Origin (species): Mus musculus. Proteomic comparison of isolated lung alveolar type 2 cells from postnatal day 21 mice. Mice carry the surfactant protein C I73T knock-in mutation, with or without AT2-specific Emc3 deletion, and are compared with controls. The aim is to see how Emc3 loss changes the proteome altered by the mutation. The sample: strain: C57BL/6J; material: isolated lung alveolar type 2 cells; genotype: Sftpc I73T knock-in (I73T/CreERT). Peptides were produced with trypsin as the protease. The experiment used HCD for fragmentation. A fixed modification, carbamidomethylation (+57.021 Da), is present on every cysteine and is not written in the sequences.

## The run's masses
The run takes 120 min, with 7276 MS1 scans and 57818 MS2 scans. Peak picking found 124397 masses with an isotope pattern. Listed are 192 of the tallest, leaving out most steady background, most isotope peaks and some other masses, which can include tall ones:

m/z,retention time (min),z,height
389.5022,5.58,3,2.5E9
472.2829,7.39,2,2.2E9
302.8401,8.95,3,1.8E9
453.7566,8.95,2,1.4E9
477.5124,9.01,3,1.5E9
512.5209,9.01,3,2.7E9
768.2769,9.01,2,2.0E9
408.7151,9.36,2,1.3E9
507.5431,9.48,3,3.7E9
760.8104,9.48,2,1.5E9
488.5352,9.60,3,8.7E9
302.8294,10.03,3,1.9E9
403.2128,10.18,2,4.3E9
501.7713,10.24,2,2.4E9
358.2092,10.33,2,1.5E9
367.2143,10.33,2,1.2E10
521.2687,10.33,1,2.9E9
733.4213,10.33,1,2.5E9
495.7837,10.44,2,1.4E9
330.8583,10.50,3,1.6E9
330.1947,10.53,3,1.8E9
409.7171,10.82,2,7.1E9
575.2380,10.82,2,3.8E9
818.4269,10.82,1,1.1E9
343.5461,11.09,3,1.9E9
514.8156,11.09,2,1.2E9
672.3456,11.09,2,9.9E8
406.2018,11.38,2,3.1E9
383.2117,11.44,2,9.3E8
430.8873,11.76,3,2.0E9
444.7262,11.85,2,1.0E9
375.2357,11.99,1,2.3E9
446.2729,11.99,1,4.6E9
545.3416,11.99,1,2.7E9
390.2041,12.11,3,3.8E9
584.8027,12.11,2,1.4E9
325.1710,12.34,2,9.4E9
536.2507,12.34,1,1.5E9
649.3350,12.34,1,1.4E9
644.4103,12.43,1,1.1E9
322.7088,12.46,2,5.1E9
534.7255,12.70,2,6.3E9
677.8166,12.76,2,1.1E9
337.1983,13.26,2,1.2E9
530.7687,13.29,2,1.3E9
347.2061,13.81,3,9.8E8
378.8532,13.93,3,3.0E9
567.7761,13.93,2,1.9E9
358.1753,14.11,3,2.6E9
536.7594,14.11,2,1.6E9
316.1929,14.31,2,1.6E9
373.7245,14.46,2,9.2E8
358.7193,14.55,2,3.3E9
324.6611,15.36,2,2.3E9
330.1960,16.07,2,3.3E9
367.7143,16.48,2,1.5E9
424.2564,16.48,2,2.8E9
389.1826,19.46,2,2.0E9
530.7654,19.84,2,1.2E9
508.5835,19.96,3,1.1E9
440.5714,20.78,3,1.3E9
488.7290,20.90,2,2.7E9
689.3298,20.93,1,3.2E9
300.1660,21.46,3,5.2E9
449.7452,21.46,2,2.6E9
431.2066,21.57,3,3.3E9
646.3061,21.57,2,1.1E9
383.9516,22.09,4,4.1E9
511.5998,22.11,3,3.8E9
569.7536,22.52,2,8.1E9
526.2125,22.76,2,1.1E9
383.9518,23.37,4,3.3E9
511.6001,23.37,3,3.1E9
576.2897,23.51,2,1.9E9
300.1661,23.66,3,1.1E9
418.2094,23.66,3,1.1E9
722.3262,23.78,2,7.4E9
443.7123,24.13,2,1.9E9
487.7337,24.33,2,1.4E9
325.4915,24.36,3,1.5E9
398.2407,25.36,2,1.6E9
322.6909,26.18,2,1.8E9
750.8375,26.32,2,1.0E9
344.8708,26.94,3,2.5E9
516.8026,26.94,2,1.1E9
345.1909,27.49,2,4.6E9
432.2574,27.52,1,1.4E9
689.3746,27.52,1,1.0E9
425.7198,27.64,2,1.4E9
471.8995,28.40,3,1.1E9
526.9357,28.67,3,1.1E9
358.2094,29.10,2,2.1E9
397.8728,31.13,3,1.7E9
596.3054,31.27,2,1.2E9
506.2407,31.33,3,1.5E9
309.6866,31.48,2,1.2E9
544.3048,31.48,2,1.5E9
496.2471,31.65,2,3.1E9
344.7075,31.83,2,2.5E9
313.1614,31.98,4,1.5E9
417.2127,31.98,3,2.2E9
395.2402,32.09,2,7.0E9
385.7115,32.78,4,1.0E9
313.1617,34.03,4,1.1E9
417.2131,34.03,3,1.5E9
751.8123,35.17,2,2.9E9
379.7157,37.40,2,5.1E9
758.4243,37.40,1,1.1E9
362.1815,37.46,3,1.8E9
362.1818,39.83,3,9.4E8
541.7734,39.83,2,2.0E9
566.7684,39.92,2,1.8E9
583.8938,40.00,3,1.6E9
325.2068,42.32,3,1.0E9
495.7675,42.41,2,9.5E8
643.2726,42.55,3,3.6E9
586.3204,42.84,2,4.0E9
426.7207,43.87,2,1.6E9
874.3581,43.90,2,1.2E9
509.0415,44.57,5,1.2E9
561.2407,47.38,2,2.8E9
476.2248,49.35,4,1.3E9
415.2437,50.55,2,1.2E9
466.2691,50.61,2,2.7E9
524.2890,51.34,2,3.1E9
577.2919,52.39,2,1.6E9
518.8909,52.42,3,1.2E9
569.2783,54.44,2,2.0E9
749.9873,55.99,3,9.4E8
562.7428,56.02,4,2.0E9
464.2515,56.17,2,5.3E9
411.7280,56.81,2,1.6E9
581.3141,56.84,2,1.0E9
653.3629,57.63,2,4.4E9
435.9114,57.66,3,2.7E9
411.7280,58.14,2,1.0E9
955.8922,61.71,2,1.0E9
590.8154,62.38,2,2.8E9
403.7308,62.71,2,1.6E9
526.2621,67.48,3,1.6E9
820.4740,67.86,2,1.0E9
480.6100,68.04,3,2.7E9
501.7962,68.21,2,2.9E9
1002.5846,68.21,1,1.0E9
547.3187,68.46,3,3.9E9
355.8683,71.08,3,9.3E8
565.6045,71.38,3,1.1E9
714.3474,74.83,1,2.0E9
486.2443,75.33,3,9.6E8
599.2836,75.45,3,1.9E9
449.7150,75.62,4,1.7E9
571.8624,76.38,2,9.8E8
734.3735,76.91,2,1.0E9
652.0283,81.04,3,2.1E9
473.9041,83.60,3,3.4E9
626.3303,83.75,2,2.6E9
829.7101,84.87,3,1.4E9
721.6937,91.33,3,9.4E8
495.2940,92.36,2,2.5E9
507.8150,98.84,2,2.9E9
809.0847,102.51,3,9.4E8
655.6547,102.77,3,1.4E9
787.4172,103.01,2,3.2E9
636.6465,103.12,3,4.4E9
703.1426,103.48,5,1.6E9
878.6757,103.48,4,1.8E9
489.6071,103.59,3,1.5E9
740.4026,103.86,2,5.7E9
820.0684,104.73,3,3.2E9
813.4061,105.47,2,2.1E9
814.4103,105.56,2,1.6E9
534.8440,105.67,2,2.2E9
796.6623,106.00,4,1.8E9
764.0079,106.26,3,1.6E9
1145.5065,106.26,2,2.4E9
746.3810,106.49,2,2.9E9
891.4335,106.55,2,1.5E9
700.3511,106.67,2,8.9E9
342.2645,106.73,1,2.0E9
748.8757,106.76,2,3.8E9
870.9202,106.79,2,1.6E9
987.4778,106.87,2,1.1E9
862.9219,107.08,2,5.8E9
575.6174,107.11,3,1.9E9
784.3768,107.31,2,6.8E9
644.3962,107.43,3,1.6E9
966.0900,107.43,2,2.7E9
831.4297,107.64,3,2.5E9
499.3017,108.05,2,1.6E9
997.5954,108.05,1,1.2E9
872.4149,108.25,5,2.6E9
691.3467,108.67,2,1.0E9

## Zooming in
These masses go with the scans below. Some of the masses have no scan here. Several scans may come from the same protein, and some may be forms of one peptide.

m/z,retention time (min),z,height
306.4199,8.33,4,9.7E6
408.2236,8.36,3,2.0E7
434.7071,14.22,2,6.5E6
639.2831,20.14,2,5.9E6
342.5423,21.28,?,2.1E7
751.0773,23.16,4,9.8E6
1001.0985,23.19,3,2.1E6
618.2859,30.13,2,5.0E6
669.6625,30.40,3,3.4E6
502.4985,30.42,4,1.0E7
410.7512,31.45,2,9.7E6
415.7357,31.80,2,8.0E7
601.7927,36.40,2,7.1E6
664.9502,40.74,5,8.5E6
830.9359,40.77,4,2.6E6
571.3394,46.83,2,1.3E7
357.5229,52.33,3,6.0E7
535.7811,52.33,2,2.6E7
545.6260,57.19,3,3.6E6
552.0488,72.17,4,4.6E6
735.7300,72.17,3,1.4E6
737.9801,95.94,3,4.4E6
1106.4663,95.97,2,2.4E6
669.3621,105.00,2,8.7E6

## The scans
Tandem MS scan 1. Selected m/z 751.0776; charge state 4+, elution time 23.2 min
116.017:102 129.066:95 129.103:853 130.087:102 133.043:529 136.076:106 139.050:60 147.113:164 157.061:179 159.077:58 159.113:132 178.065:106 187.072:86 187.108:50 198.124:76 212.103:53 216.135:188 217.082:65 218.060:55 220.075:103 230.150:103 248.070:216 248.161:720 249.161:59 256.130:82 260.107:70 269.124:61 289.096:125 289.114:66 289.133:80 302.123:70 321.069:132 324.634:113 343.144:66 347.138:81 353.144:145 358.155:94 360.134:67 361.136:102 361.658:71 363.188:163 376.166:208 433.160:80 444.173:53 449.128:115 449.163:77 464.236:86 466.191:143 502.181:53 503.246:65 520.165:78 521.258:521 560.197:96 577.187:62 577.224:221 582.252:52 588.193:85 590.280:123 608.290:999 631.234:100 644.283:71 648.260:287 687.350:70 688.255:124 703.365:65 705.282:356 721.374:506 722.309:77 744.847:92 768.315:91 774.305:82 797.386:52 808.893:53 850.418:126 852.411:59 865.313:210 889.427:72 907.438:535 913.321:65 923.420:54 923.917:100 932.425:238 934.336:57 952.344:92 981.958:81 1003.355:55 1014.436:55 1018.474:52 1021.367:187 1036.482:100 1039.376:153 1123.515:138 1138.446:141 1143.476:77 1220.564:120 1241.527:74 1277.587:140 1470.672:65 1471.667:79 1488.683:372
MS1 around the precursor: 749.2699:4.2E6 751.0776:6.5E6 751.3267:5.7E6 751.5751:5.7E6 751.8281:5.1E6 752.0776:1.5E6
Assigned peaks:
147.113: y1 +K
248.161: y2 +T
363.188: y3 +D
464.236: y4 +T
521.258: y5 +G
608.290: y6 +S
721.374: y7 +L
850.418: y8 +E
907.438: y9 +G
1036.482: y10 +E
1123.515: y11 +S
1220.564: y12 +P
1277.587: y13 +G
1488.683: y15 +PN
744.847: y15++
808.893: y16++ +K
852.411: y17++ +S
932.425: y18++ +C
981.958: y19++ +V
289.133: b2 +KC
449.163: b3 +C
577.224: b4 +Q
289.114: b4++
648.260: b5 +A
324.634: b5++
705.282: b6 +G
353.144: b6++
865.313: b7 +C
433.160: b7++
952.344: b8 +S
1039.376: b9 +S
1138.446: b10 +V
129.103: y1-H2O
130.087: y1-NH3
230.150: y2-H2O
503.246: y5-H2O
590.280: y6-H2O
703.365: y7-H2O
889.427: y9-H2O
1018.474: y10-H2O
1470.672: y15-H2O
1471.667: y15-NH3
923.420: y18-H2O++
923.917: y18-NH3++
560.197: b4-NH3
631.234: b5-NH3
688.255: b6-NH3
934.336: b8-H2O
1021.367: b9-H2O
129.066: AG internal
159.077: GT internal
159.113: SV-CO internal
187.072: EG internal
187.108: SV internal
198.124: SK-H2O internal
212.103: PN internal
216.135: SK internal
217.082: SE internal
218.060: GC internal
220.075: CS-CO internal
248.070: CS internal
260.107: VC internal
269.124: PNG internal
289.096: CQ internal
321.069: CC internal
347.138: SVC internal
358.155: CSK-H2O internal
360.134: CQA internal
361.136: SGTD internal
376.166: CSK internal
449.128: CCQ internal
520.165: CCQA internal
582.252: PNGPSE internal
133.043: imm(C(cam))
Proposed peptides:
  KCCQAGCSSVCSKPNGPSEGELSGTDTK [0.99]
From: WAP four-disulfide core domain protein 2 (Wfdc2, Q9DAU7)

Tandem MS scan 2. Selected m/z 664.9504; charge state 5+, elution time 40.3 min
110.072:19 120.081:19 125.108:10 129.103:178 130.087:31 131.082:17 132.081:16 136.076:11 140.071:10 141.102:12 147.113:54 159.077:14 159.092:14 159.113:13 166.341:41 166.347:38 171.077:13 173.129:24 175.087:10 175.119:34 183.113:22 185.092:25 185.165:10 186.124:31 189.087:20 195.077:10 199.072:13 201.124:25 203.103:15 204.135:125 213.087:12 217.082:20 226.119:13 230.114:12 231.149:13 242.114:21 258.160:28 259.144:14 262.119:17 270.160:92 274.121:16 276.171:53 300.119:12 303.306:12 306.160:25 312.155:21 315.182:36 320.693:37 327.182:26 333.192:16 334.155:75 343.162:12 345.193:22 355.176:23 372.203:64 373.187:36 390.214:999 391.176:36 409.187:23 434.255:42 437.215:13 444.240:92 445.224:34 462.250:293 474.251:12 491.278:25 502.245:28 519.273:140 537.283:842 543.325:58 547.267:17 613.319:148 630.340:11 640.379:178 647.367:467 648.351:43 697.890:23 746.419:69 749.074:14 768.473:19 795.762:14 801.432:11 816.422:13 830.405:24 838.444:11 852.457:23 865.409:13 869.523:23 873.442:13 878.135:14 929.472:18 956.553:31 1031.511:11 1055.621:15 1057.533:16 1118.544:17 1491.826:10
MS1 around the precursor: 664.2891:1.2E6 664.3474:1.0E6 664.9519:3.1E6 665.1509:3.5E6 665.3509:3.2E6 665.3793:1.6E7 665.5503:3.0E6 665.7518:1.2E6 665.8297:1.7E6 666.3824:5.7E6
Assigned peaks:
175.119: y1 +R
543.325: y5
640.379: y6 +P
320.693: y6++
768.473: y7 +K
869.523: y8 +T
956.553: y9 +S
1055.621: y10 +V
697.890: y14++
1491.826: y15 +P
746.419: y15++
801.432: y24+++
201.124: b2 +LS
183.113: b2-H2O
312.155: b3-H2O
173.129: a2
110.072: imm(H)
Proposed peptides:
  LSETGTTTQSAGLDHTTKPPGGQVSTKPPAVTR [0.90]
From: WAP four-disulfide core domain protein 2 (Wfdc2, Q9DAU7)

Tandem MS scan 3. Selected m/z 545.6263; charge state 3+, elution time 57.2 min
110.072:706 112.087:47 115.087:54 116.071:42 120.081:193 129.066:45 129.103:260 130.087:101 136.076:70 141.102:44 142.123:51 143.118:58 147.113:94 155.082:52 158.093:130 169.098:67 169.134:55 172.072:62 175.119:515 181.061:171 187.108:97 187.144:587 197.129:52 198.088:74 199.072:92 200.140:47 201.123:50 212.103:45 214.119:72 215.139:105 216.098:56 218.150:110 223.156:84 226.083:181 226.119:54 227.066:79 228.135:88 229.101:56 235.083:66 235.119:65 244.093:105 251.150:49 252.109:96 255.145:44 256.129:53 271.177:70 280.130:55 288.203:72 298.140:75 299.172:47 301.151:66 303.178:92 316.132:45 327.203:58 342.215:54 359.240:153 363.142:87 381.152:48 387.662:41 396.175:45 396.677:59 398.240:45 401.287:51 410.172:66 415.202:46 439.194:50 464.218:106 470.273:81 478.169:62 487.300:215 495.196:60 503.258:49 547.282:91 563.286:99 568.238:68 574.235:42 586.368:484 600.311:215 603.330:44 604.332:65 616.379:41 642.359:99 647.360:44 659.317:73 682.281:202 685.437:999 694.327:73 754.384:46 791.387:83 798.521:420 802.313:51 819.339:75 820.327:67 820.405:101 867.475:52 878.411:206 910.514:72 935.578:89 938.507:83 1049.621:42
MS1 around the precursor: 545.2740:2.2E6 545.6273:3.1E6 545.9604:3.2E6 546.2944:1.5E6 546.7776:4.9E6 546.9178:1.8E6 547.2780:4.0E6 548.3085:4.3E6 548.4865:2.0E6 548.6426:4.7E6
Assigned peaks:
175.119: y1 +R
288.203: y2 +L
359.240: y3 +A
487.300: y4 +Q
586.368: y5 +V
685.437: y6 +V
798.521: y7 +I
935.578: y8 +H
1049.621: y9 +N
244.093: b2 +QD
158.093: y1-NH3
271.177: y2-NH3
342.215: y3-NH3
470.273: y4-NH3
226.083: b2-H2O
227.066: b2-NH3
439.194: b4-H2O
568.238: b5-H2O
682.281: b6-H2O
819.339: b7-H2O
820.327: b7-NH3
410.172: b7-H2O++
216.098: a2
200.140: VQ-CO internal
214.119: VN internal
223.156: HI-CO internal
228.135: VQ internal
251.150: HI internal
252.109: NH internal
299.172: VQA internal
327.203: VVQ internal
363.142: ENH-H2O internal
381.152: ENH internal
398.240: VVQA internal
495.196: NENH internal
110.072: imm(H)
112.087: imm(R-NH3)
Proposed peptides:
  QDVNENHIVVQALR [0.99]
From: Cytoplasmic dynein 2 heavy chain 1 (Dync2h1, Q45VK7)

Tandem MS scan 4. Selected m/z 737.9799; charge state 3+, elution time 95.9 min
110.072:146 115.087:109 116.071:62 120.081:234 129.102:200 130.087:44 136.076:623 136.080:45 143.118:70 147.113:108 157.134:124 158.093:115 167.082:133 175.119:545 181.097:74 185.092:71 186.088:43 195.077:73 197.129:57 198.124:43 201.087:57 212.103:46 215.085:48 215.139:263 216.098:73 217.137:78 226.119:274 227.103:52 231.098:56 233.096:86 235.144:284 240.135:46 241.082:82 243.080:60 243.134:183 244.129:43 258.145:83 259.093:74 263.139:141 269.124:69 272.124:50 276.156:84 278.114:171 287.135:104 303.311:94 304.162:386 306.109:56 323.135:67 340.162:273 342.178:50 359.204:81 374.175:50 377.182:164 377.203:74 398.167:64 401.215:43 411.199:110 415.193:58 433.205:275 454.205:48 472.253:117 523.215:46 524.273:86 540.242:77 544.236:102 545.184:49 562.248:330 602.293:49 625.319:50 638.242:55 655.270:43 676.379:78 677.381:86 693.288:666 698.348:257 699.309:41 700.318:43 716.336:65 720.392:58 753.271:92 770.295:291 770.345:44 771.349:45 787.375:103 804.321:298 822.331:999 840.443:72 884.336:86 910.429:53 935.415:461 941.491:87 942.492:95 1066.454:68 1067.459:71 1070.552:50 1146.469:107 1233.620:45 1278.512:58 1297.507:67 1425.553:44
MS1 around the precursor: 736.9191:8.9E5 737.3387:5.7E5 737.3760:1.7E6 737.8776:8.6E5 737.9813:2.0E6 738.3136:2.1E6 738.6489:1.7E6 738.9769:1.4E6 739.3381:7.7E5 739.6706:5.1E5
Assigned peaks:
175.119: y1 +R
304.162: y2 +E
433.205: y3 +E
562.248: y4 +E
693.288: y5 +M
822.331: y6 +E
935.415: y7 +I
1066.454: y8 +M
1425.553: y11 +EDD
263.139: b2 +VY
377.182: b3 +N
602.293: b5 +PQ
716.336: b6 +N
787.375: b7 +A
1146.469: b10 +EDD
158.093: y1-NH3
287.135: y2-NH3
415.193: y3-H2O
544.236: y4-H2O
804.321: y6-H2O
699.309: b6-NH3
770.345: b7-NH3
235.144: a2
186.088: NA internal
198.124: PQ-CO internal
201.087: AE internal
212.103: NP internal
215.139: IE-CO internal
226.119: PQ internal
231.098: EE-CO internal
241.082: EE-H2O internal
243.134: IE internal
259.093: EE internal
278.114: YN internal
340.162: NPQ internal
374.175: MIE internal
411.199: PQNA internal
454.205: NPQN internal
540.242: PQNAE internal
655.270: PQNAED internal
136.076: imm(Y)
1067.459: y8 isotope
Proposed peptides:
  VYNPQNAEDDMIEMEEER [0.99]
From: Nucleobindin-2 (Nucb2, P81117)

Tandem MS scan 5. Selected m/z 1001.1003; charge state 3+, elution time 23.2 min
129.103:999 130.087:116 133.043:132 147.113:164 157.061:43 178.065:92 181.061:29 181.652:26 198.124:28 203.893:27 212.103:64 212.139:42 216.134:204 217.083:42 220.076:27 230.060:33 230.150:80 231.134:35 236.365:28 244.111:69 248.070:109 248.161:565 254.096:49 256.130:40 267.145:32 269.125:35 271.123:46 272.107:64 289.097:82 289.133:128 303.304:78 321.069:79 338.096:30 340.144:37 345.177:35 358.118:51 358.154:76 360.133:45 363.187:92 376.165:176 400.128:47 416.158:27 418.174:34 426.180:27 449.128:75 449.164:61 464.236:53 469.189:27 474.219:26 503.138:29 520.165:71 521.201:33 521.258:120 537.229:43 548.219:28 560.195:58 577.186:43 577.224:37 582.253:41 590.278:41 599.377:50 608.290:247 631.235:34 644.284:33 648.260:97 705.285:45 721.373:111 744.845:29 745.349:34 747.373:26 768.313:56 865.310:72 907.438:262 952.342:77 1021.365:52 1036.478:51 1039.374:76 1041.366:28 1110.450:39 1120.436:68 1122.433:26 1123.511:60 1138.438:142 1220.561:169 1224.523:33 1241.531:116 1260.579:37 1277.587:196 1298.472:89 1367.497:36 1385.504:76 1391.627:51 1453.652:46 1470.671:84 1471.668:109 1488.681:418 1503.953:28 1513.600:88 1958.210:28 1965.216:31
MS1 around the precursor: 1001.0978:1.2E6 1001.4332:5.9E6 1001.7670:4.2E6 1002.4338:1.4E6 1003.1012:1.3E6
Same neutral mass as scan 1, at another charge and at about the same time. Recurring here: scan 1's y7, y9, y10, y11, y12, y13, y15 and y15++.
Assigned peaks:
147.113: y1 +K
248.161: y2 +T
363.187: y3 +D
464.236: y4 +T
521.258: y5 +G
608.290: y6 +S
721.373: y7 +L
907.438: y9 +GE
1036.478: y10 +E
1123.511: y11 +S
1220.561: y12 +P
1277.587: y13 +G
1391.627: y14 +N
1488.681: y15 +P
744.845: y15++
289.133: b2 +KC
449.164: b3 +C
577.224: b4 +Q
648.260: b5 +A
705.285: b6 +G
865.310: b7 +C
952.342: b8 +S
1039.374: b9 +S
1138.438: b10 +V
1298.472: b11 +C
1385.504: b12 +S
1513.600: b13 +K
129.103: y1-H2O
130.087: y1-NH3
230.150: y2-H2O
231.134: y2-NH3
345.177: y3-H2O
590.278: y6-H2O
1470.671: y15-H2O
1471.668: y15-NH3
271.123: b2-H2O
272.107: b2-NH3
560.195: b4-NH3
631.235: b5-NH3
1021.365: b9-H2O
1120.436: b10-H2O
1367.497: b12-H2O
1110.450: a10
198.124: SK-H2O internal
212.103: PN internal
216.134: SK internal
217.083: SE internal
220.076: CS-CO internal
230.060: CS-H2O internal
248.070: CS internal
269.125: PNG internal
289.097: CQ internal
321.069: CC internal
358.154: CSK-H2O internal
360.133: CQA internal
376.165: CSK internal
449.128: CCQ internal
520.165: CCQA internal
582.253: PNGPSE internal
133.043: imm(C(cam))
745.349: y15++ isotope
Proposed peptides:
  KCCQAGCSSVCSKPNGPSEGELSGTDTK [0.99]
From: WAP four-disulfide core domain protein 2 (Wfdc2, Q9DAU7)

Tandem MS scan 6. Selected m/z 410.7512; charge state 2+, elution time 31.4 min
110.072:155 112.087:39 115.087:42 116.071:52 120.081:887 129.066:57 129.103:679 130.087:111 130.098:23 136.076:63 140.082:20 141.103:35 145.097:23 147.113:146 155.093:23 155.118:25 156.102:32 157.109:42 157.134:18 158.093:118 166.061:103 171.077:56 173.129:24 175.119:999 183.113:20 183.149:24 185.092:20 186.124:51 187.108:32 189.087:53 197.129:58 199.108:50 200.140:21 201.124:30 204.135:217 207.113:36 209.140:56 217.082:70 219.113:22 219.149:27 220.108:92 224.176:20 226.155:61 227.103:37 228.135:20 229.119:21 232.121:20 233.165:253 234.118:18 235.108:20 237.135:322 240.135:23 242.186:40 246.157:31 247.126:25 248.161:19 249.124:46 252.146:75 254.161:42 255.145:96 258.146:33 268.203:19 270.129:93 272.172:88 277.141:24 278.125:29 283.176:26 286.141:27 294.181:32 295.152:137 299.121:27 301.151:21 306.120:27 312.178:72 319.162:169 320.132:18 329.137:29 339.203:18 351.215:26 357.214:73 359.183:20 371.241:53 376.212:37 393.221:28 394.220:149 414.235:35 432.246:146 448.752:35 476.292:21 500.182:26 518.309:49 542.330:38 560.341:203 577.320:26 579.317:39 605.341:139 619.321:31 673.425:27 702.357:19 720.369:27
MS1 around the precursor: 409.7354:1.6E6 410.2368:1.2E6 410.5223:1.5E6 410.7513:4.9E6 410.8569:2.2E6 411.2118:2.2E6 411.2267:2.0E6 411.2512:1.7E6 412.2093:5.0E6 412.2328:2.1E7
Assigned peaks:
147.113: y1 +K
204.135: y2 +G
319.162: y3 +D
432.246: y4 +I
560.341: y5 +K
673.425: y6 +I
129.103: y1-H2O
130.087: y1-NH3
186.124: y2-H2O
187.108: y2-NH3
301.151: y3-H2O
414.235: y4-H2O
542.330: y5-H2O
371.241: b3-H2O
233.165: a2
286.141: IDG internal
357.214: KID internal
120.081: imm(F)
Proposed peptides:
  FIKIDGK [0.90]
From: Small ribosomal subunit protein eS4 (Rps4x, P62702)

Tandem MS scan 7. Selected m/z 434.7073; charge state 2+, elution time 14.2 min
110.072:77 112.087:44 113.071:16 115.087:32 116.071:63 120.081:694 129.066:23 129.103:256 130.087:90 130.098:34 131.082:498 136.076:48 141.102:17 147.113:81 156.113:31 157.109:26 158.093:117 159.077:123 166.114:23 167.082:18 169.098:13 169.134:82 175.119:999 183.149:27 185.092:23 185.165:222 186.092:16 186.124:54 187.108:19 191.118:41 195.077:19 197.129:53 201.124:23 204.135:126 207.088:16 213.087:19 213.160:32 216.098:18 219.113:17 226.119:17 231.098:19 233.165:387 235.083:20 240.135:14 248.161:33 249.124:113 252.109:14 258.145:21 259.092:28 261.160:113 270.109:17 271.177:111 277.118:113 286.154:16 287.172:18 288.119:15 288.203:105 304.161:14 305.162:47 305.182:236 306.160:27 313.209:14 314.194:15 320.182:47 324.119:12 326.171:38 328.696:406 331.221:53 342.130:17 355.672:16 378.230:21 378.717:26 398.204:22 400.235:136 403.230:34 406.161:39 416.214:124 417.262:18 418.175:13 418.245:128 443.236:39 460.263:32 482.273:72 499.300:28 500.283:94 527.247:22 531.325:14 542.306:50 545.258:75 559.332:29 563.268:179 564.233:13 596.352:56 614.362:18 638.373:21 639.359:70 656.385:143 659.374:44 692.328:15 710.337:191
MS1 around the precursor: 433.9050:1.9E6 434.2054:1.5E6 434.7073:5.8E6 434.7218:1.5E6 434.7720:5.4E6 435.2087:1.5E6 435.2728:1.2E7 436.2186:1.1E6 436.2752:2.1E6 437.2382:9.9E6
Assigned peaks:
147.113: y1 +K
204.135: y2 +G
305.182: y3 +T
563.268: y5 +EE
710.337: y6 +F
355.672: y6++
159.077: b2 +SA
564.233: b5 +FEE
129.103: y1-H2O
130.087: y1-NH3
186.124: y2-H2O
187.108: y2-NH3
287.172: y3-H2O
416.214: y4-H2O
545.258: y5-H2O
692.328: y6-H2O
131.082: a2
270.109: ETG-H2O internal
288.119: ETG internal
406.161: FEE internal
120.081: imm(F)
Proposed peptides:
  SAFEETGK [0.99]
From: Protein canopy homolog 3 (Cnpy3, Q9DAU1)

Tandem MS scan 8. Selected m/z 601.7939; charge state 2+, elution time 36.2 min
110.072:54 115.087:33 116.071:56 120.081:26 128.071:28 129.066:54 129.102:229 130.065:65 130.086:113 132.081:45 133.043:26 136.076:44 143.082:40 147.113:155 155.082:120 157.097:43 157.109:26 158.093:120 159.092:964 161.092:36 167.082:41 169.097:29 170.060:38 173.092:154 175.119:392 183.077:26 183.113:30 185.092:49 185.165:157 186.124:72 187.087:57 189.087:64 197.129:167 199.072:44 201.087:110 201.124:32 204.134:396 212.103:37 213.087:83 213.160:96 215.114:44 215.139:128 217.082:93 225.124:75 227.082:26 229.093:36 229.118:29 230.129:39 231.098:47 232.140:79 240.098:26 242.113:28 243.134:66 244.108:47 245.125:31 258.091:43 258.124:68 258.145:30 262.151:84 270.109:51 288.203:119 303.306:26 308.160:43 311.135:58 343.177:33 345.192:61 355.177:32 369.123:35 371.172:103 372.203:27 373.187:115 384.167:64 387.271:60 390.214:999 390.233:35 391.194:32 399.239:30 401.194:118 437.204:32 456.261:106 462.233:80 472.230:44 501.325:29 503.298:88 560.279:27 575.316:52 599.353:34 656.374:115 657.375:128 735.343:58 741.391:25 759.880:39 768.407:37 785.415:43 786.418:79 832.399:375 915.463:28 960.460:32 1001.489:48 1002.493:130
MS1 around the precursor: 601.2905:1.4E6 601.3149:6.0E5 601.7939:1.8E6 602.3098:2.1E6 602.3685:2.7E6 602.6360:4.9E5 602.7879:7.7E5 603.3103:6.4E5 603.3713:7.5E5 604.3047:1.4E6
Assigned peaks:
175.119: y1 +R
262.151: y2 +S
391.194: y3 +E
462.233: y4 +A
575.316: y5 +L
735.343: y6 +C
832.399: y7 +P
960.460: y8 +Q
243.134: b2 +EI
157.109: y1-H2O
158.093: y1-NH3
245.125: y2-NH3
373.187: y3-H2O
225.124: b2-H2O
215.139: a2
133.043: imm(C(cam))
Proposed peptides:
  EIQPCLAESR [0.90]
From: E3 ubiquitin-protein ligase BRE1B (Rnf40, Q3U319)

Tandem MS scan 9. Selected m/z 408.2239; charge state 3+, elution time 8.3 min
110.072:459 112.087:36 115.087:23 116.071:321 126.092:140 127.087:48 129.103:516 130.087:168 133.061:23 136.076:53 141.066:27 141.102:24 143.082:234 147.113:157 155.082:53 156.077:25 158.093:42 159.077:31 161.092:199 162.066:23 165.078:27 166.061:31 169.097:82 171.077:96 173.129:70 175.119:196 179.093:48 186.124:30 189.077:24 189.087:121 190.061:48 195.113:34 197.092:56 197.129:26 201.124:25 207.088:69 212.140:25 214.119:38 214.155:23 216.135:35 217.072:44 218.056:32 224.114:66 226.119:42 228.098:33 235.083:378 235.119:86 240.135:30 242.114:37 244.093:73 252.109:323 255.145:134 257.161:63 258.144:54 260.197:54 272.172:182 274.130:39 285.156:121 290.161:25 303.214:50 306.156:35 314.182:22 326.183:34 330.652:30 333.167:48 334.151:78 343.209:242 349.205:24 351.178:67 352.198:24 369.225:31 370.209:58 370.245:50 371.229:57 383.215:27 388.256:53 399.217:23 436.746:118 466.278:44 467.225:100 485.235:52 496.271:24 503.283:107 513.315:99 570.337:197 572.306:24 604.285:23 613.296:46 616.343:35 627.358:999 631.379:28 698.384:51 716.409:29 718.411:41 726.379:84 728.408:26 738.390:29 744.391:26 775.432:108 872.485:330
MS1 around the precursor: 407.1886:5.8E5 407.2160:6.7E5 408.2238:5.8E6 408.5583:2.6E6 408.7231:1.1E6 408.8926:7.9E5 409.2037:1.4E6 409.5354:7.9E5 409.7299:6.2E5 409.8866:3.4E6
Assigned peaks:
147.113: y1 +K
260.197: y2 +L
388.256: y3 +Q
503.283: y4 +D
631.379: y5 +K
718.411: y6 +S
775.432: y7 +G
872.485: y8 +P
436.746: y8++
214.119: b2 +VN
351.178: b3 +H
129.103: y1-H2O
130.087: y1-NH3
370.245: y3-H2O
371.229: y3-NH3
496.271: y9-H2O++
197.092: b2-NH3
333.167: b3-H2O
334.151: b3-NH3
186.124: a2
242.114: PGS internal
370.209: PGSK internal
485.235: PGSKD internal
613.296: PGSKDQ internal
110.072: imm(H)
Proposed peptides:
  VNHPGSKDQLK [0.99]
From: Nucleobindin-2 (Nucb2, P81117)

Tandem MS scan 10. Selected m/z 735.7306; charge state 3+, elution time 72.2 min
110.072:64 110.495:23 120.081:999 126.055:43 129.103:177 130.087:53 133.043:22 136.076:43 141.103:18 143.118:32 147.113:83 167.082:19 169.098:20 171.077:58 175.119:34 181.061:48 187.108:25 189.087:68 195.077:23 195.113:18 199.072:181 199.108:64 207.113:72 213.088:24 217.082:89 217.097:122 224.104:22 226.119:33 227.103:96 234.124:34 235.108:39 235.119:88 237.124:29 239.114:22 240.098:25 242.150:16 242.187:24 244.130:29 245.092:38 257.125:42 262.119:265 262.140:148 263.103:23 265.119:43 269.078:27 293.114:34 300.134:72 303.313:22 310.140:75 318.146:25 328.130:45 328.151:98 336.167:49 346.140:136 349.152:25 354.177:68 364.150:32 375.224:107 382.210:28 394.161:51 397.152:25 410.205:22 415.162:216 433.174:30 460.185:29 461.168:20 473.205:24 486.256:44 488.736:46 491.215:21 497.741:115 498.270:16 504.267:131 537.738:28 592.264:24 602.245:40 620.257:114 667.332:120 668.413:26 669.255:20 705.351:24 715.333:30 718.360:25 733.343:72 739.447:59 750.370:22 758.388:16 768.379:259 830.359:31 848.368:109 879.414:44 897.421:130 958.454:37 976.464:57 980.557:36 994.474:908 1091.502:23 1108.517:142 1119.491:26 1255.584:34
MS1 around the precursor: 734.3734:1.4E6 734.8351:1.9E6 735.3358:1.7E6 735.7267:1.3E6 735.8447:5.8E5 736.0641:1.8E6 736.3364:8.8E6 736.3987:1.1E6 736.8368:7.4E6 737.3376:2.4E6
Assigned peaks:
257.125: y2 +HT
354.177: y3 +P
758.388: y6 +KFE
242.187: b2 +KL
668.413: b6
739.447: b7 +A
980.557: b10 +PSG
239.114: y2-H2O
336.167: y3-H2O
110.072: imm(H)
120.081: imm(F)
Proposed peptides:
  KLQQGIAPSGPAGELKFEPHT [0.90]
From: Nucleobindin-2 (Nucb2, P81117)

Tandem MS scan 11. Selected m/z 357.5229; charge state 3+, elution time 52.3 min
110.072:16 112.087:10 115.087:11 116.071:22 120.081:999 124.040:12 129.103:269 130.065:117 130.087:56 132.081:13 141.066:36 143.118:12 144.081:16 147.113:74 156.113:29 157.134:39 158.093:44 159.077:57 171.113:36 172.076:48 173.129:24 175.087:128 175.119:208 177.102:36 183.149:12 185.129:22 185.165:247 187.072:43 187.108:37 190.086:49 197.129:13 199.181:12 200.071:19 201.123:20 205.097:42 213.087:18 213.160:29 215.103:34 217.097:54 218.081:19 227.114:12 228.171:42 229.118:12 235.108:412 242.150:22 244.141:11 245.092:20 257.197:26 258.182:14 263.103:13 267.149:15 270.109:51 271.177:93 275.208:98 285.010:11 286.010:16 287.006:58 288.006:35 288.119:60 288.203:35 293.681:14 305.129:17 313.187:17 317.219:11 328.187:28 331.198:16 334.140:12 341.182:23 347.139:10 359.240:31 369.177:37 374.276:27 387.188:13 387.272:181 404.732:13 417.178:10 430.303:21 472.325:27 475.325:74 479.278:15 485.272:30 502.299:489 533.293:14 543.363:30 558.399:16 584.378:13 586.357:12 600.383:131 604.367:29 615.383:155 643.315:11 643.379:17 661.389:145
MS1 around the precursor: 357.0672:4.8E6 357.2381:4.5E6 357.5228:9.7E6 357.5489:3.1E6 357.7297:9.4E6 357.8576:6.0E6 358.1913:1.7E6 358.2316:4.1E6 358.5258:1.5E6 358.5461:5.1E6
Assigned peaks:
147.113: y1 +K
275.208: y2 +K
374.276: y3 +V
475.325: y4 +T
604.367: y5 +E
661.389: y6 +G
331.198: y6++
404.732: y7++ +F
263.103: b2 +DF
129.103: y1-H2O
130.087: y1-NH3
257.197: y2-H2O
258.182: y2-NH3
586.357: y5-H2O
293.681: y5-H2O++
643.379: y6-H2O
245.092: b2-H2O
235.108: a2
270.109: GET-H2O internal
288.119: GET internal
334.140: FGE internal
387.188: GETV internal
120.081: imm(F)
Proposed peptides:
  DFFGETVKK [0.99]
From: Glutathione S-transferase kappa 1 (Gstk1, Q9DCM2)

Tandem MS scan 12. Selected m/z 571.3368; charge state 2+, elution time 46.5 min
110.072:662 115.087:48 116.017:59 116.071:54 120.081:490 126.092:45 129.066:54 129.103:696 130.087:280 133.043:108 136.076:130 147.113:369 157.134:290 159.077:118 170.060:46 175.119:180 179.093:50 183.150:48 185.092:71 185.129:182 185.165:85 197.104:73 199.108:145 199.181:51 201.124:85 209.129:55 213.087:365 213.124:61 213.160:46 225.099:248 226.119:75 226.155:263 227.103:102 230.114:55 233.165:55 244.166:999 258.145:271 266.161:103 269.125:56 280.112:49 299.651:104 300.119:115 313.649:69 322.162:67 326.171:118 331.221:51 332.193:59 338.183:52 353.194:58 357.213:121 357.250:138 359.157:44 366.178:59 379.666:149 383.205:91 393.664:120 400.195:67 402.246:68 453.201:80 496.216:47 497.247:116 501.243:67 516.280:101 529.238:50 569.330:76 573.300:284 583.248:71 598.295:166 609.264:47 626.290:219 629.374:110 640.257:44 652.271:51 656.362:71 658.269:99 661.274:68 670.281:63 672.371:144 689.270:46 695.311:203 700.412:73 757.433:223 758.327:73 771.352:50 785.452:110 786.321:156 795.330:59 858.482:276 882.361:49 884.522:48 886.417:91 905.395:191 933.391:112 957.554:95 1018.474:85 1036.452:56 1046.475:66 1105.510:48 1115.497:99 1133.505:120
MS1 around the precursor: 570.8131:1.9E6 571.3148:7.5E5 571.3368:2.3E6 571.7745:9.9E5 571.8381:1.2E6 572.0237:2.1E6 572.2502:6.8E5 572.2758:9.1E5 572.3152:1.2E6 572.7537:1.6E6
Assigned peaks:
147.113: y1 +K
332.193: y4 +GAG
516.280: y6 +PS
573.300: y7 +G
672.371: y8 +V
785.452: y9 +I
884.522: y10 +V
159.077: b2 +TG
258.145: b3 +V
357.213: b4 +V
129.103: y1-H2O
130.087: y1-NH3
Proposed peptides:
  TGVVIVGPSGAGK [0.90]
From: Cytoplasmic dynein 2 heavy chain 1 (Dync2h1, Q45VK7)

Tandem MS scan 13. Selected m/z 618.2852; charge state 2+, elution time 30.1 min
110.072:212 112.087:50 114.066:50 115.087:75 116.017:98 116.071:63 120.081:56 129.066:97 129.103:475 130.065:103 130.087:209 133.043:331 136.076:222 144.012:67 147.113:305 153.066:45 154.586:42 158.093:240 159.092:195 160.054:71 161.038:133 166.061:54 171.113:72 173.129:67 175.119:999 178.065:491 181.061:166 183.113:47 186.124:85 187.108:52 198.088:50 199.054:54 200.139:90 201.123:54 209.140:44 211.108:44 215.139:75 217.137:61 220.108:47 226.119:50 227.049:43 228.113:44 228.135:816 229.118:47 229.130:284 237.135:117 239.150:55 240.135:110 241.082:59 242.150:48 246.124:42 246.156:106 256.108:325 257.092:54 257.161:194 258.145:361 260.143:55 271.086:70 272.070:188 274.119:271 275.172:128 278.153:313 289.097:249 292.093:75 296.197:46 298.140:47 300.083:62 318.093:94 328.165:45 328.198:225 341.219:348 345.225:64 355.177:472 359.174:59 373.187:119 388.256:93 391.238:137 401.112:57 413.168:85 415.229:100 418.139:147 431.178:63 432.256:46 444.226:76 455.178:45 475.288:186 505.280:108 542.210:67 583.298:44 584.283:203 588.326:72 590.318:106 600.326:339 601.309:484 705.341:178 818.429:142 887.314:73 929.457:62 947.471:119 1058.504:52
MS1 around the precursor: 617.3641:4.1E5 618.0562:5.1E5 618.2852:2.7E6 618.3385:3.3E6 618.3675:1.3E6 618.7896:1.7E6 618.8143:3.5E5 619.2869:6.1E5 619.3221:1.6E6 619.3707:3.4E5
Assigned peaks:
147.113: y1 +K
275.172: y2 +Q
388.256: y3 +L
475.288: y4 +S
590.318: y5 +D
705.341: y6 +D
818.429: y7 +L
947.471: y8 +E
289.097: b2 +CQ
418.139: b3 +E
129.103: y1-H2O
130.087: y1-NH3
257.161: y2-H2O
258.145: y2-NH3
929.457: y8-H2O
1058.504: y9-NH3
271.086: b2-H2O
272.070: b2-NH3
401.112: b3-NH3
133.043: a1
300.083: DDS-H2O internal
318.093: DDS internal
431.178: LDDS internal
Proposed peptides:
  CQELDDSLQK [0.99]
From: Tektin-4 (Tekt4, Q149S1)

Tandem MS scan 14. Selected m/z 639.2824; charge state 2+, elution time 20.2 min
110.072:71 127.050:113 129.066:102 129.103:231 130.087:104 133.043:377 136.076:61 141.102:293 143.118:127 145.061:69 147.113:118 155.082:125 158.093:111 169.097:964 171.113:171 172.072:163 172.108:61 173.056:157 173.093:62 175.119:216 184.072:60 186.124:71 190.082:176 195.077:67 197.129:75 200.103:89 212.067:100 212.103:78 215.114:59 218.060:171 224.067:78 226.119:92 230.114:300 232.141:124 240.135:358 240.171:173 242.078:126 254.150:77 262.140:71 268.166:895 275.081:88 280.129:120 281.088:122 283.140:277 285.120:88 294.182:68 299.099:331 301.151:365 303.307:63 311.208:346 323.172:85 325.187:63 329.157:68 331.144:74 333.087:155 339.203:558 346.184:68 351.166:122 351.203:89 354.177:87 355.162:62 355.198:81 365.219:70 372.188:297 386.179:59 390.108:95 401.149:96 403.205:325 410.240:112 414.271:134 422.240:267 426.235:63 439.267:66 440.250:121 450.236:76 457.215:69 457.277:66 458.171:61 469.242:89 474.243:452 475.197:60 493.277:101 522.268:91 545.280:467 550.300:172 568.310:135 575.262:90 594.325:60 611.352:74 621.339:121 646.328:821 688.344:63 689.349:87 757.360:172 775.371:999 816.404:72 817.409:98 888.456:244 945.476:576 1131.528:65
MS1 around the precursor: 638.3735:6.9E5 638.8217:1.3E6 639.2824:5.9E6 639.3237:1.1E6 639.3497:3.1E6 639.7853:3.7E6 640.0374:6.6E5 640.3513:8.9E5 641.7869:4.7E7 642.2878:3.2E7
Assigned peaks:
175.119: y1 +R
232.141: y2 +G
346.184: y3 +N
403.205: y4 +G
474.243: y5 +A
545.280: y6 +A
646.328: y7 +T
775.371: y8 +E
888.456: y9 +L
945.476: y10 +G
173.056: b2 +DG
333.087: b3 +C
390.108: b4 +G
158.093: y1-NH3
215.114: y2-NH3
329.157: y3-NH3
386.179: y4-NH3
457.215: y5-NH3
757.360: y8-H2O
145.061: a2
200.103: AAG internal
275.081: GCG internal
301.151: TAAG internal
331.144: CGL internal
133.043: imm(C(cam))
Proposed peptides:
  DGCGLETAAGNGR [0.99]
From: Prefoldin subunit 3 (Vbp1, P61759)

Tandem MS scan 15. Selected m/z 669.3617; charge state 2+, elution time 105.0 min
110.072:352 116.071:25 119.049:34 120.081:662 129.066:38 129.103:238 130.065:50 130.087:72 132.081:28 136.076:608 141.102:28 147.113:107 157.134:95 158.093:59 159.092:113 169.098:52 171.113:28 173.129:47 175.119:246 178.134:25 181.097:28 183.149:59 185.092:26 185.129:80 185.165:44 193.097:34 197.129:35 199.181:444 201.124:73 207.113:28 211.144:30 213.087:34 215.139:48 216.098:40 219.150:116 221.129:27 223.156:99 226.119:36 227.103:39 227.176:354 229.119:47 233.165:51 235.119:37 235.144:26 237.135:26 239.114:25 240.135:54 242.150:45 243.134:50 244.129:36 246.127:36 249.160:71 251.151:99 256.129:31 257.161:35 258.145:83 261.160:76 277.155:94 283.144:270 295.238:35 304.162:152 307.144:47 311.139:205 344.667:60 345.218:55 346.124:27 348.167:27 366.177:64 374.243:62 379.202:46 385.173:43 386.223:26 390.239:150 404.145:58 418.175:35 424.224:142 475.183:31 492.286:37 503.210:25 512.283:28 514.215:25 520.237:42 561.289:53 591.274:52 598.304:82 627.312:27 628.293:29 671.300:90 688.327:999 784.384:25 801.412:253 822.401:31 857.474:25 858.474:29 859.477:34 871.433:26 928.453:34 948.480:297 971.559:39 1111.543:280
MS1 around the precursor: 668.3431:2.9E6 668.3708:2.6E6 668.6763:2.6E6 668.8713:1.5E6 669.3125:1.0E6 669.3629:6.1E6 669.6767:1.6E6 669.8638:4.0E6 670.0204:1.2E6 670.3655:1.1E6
Assigned peaks:
175.119: y1 +R
304.162: y2 +E
520.237: y4 +SE
591.274: y5 +A
688.327: y6 +P
344.667: y6++
801.412: y7 +L
948.480: y8 +F
1111.543: y9 +Y
227.176: b2 +LL
390.239: b3 +Y
158.093: y1-NH3
503.210: y4-NH3
671.300: y6-NH3
784.384: y7-NH3
199.181: a2
141.102: PA-CO internal
169.098: PA internal
183.149: LP-CO internal
211.144: LP internal
233.165: FL-CO internal
249.160: LY-CO internal
256.129: PAS internal
261.160: FL internal
277.155: LY internal
283.144: YF-CO internal
311.139: YF internal
346.124: SEE internal
385.173: PASE internal
424.224: LYF internal
514.215: PASEE internal
120.081: imm(F)
136.076: imm(Y)
Proposed peptides:
  LLYFLPASEER [0.99]
From: Cytoplasmic dynein 2 heavy chain 1 (Dync2h1, Q45VK7)

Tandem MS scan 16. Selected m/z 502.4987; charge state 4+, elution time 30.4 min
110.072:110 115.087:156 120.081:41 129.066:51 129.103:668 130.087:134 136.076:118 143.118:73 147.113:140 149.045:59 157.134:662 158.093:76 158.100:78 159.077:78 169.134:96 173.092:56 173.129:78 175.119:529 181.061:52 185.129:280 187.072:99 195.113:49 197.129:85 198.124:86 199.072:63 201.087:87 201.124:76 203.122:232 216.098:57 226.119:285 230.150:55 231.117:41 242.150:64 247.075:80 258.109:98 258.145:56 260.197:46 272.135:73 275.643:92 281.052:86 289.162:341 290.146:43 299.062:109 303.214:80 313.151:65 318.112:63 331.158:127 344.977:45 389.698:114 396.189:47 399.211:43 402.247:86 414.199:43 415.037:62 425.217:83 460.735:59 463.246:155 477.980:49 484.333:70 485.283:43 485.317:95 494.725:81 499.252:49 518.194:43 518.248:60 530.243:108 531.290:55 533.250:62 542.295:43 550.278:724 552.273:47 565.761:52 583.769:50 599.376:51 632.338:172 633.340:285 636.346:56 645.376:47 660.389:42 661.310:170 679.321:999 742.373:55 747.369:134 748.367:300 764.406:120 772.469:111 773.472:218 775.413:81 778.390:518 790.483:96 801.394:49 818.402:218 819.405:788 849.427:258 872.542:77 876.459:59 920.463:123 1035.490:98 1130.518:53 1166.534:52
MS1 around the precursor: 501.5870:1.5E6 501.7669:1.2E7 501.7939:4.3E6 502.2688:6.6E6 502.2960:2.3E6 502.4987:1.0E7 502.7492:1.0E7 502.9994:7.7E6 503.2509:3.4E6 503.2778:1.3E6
Assigned peaks:
175.119: y1 +R
303.214: y2 +K
463.246: y3 +C
550.278: y4 +S
275.643: y4++
679.321: y5 +E
778.390: y6 +V
389.698: y6++
849.427: y7 +A
425.217: y7++
920.463: y8 +A
460.735: y8++
1035.490: y9 +D
518.248: y9++
1166.534: y10 +M
583.769: y10++
197.129: b2 +VP
158.093: y1-NH3
533.250: y4-NH3
661.310: y5-H2O
331.158: y5-H2O++
169.134: a2
242.150: AAV internal
258.109: DAA internal
313.151: PQS internal
318.112: MDA internal
414.199: PQST internal
542.295: PQSTK internal
Proposed peptides:
  VPQSTKAEMDAAVESCKR [0.99]
From: Methylmalonate-semialdehyde/malonate-semialdehyde dehydrogenase [acylating], mitochondrial (Aldh6a1, Q9EQ20)

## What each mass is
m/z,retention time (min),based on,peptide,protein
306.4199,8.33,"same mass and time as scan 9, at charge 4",VNHPGSKDQLK,Nucb2
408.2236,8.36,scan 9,VNHPGSKDQLK,Nucb2
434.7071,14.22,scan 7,SAFEETGK,Cnpy3
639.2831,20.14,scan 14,DGCGLETAAGNGR,Vbp1
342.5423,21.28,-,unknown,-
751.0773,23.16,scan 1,KCCQAGCSSVCSKPNGPSEGELSGTDTK,Wfdc2
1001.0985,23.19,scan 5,KCCQAGCSSVCSKPNGPSEGELSGTDTK,Wfdc2
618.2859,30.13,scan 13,CQELDDSLQK,Tekt4
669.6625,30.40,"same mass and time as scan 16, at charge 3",VPQSTKAEMDAAVESCKR,Aldh6a1
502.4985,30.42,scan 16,VPQSTKAEMDAAVESCKR,Aldh6a1
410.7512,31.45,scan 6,FIKIDGK,Rps4x
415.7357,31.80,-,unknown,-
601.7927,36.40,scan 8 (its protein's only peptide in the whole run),EIQPCLAESR,Rnf40 (rests on one peptide)
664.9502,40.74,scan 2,LSETGTTTQSAGLDHTTKPPGGQVSTKPPAVTR,Wfdc2
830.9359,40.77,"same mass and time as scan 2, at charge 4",LSETGTTTQSAGLDHTTKPPGGQVSTKPPAVTR,Wfdc2
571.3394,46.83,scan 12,TGVVIVGPSGAGK,Dync2h1
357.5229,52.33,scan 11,DFFGETVKK,Gstk1
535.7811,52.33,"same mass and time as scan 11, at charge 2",DFFGETVKK,Gstk1
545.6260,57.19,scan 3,QDVNENHIVVQALR,Dync2h1
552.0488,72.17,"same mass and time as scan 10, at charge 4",KLQQGIAPSGPAGELKFEPHT,Nucb2
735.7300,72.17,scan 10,KLQQGIAPSGPAGELKFEPHT,Nucb2
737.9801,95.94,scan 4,VYNPQNAEDDMIEMEEER,Nucb2
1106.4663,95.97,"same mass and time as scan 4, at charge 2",VYNPQNAEDDMIEMEEER,Nucb2
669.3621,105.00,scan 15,LLYFLPASEER,Dync2h1

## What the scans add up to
- Scans 1, 2 and 5: 2 peptides of WAP four-disulfide core domain protein 2 (Wfdc2, Q9DAU7). These scans cover residues 60-120 of its 174 residues.
- Scans 3, 12 and 15: 3 peptides of Cytoplasmic dynein 2 heavy chain 1 (Dync2h1, Q45VK7). These scans cover residues 344-354, 1890-1903 and 1973-1985 of its 4306 residues.
- Scans 4, 9 and 10: 3 peptides of Nucleobindin-2 (Nucb2, P81117). These scans cover residues 220-230, 277-294 and 400-420 of its 420 residues.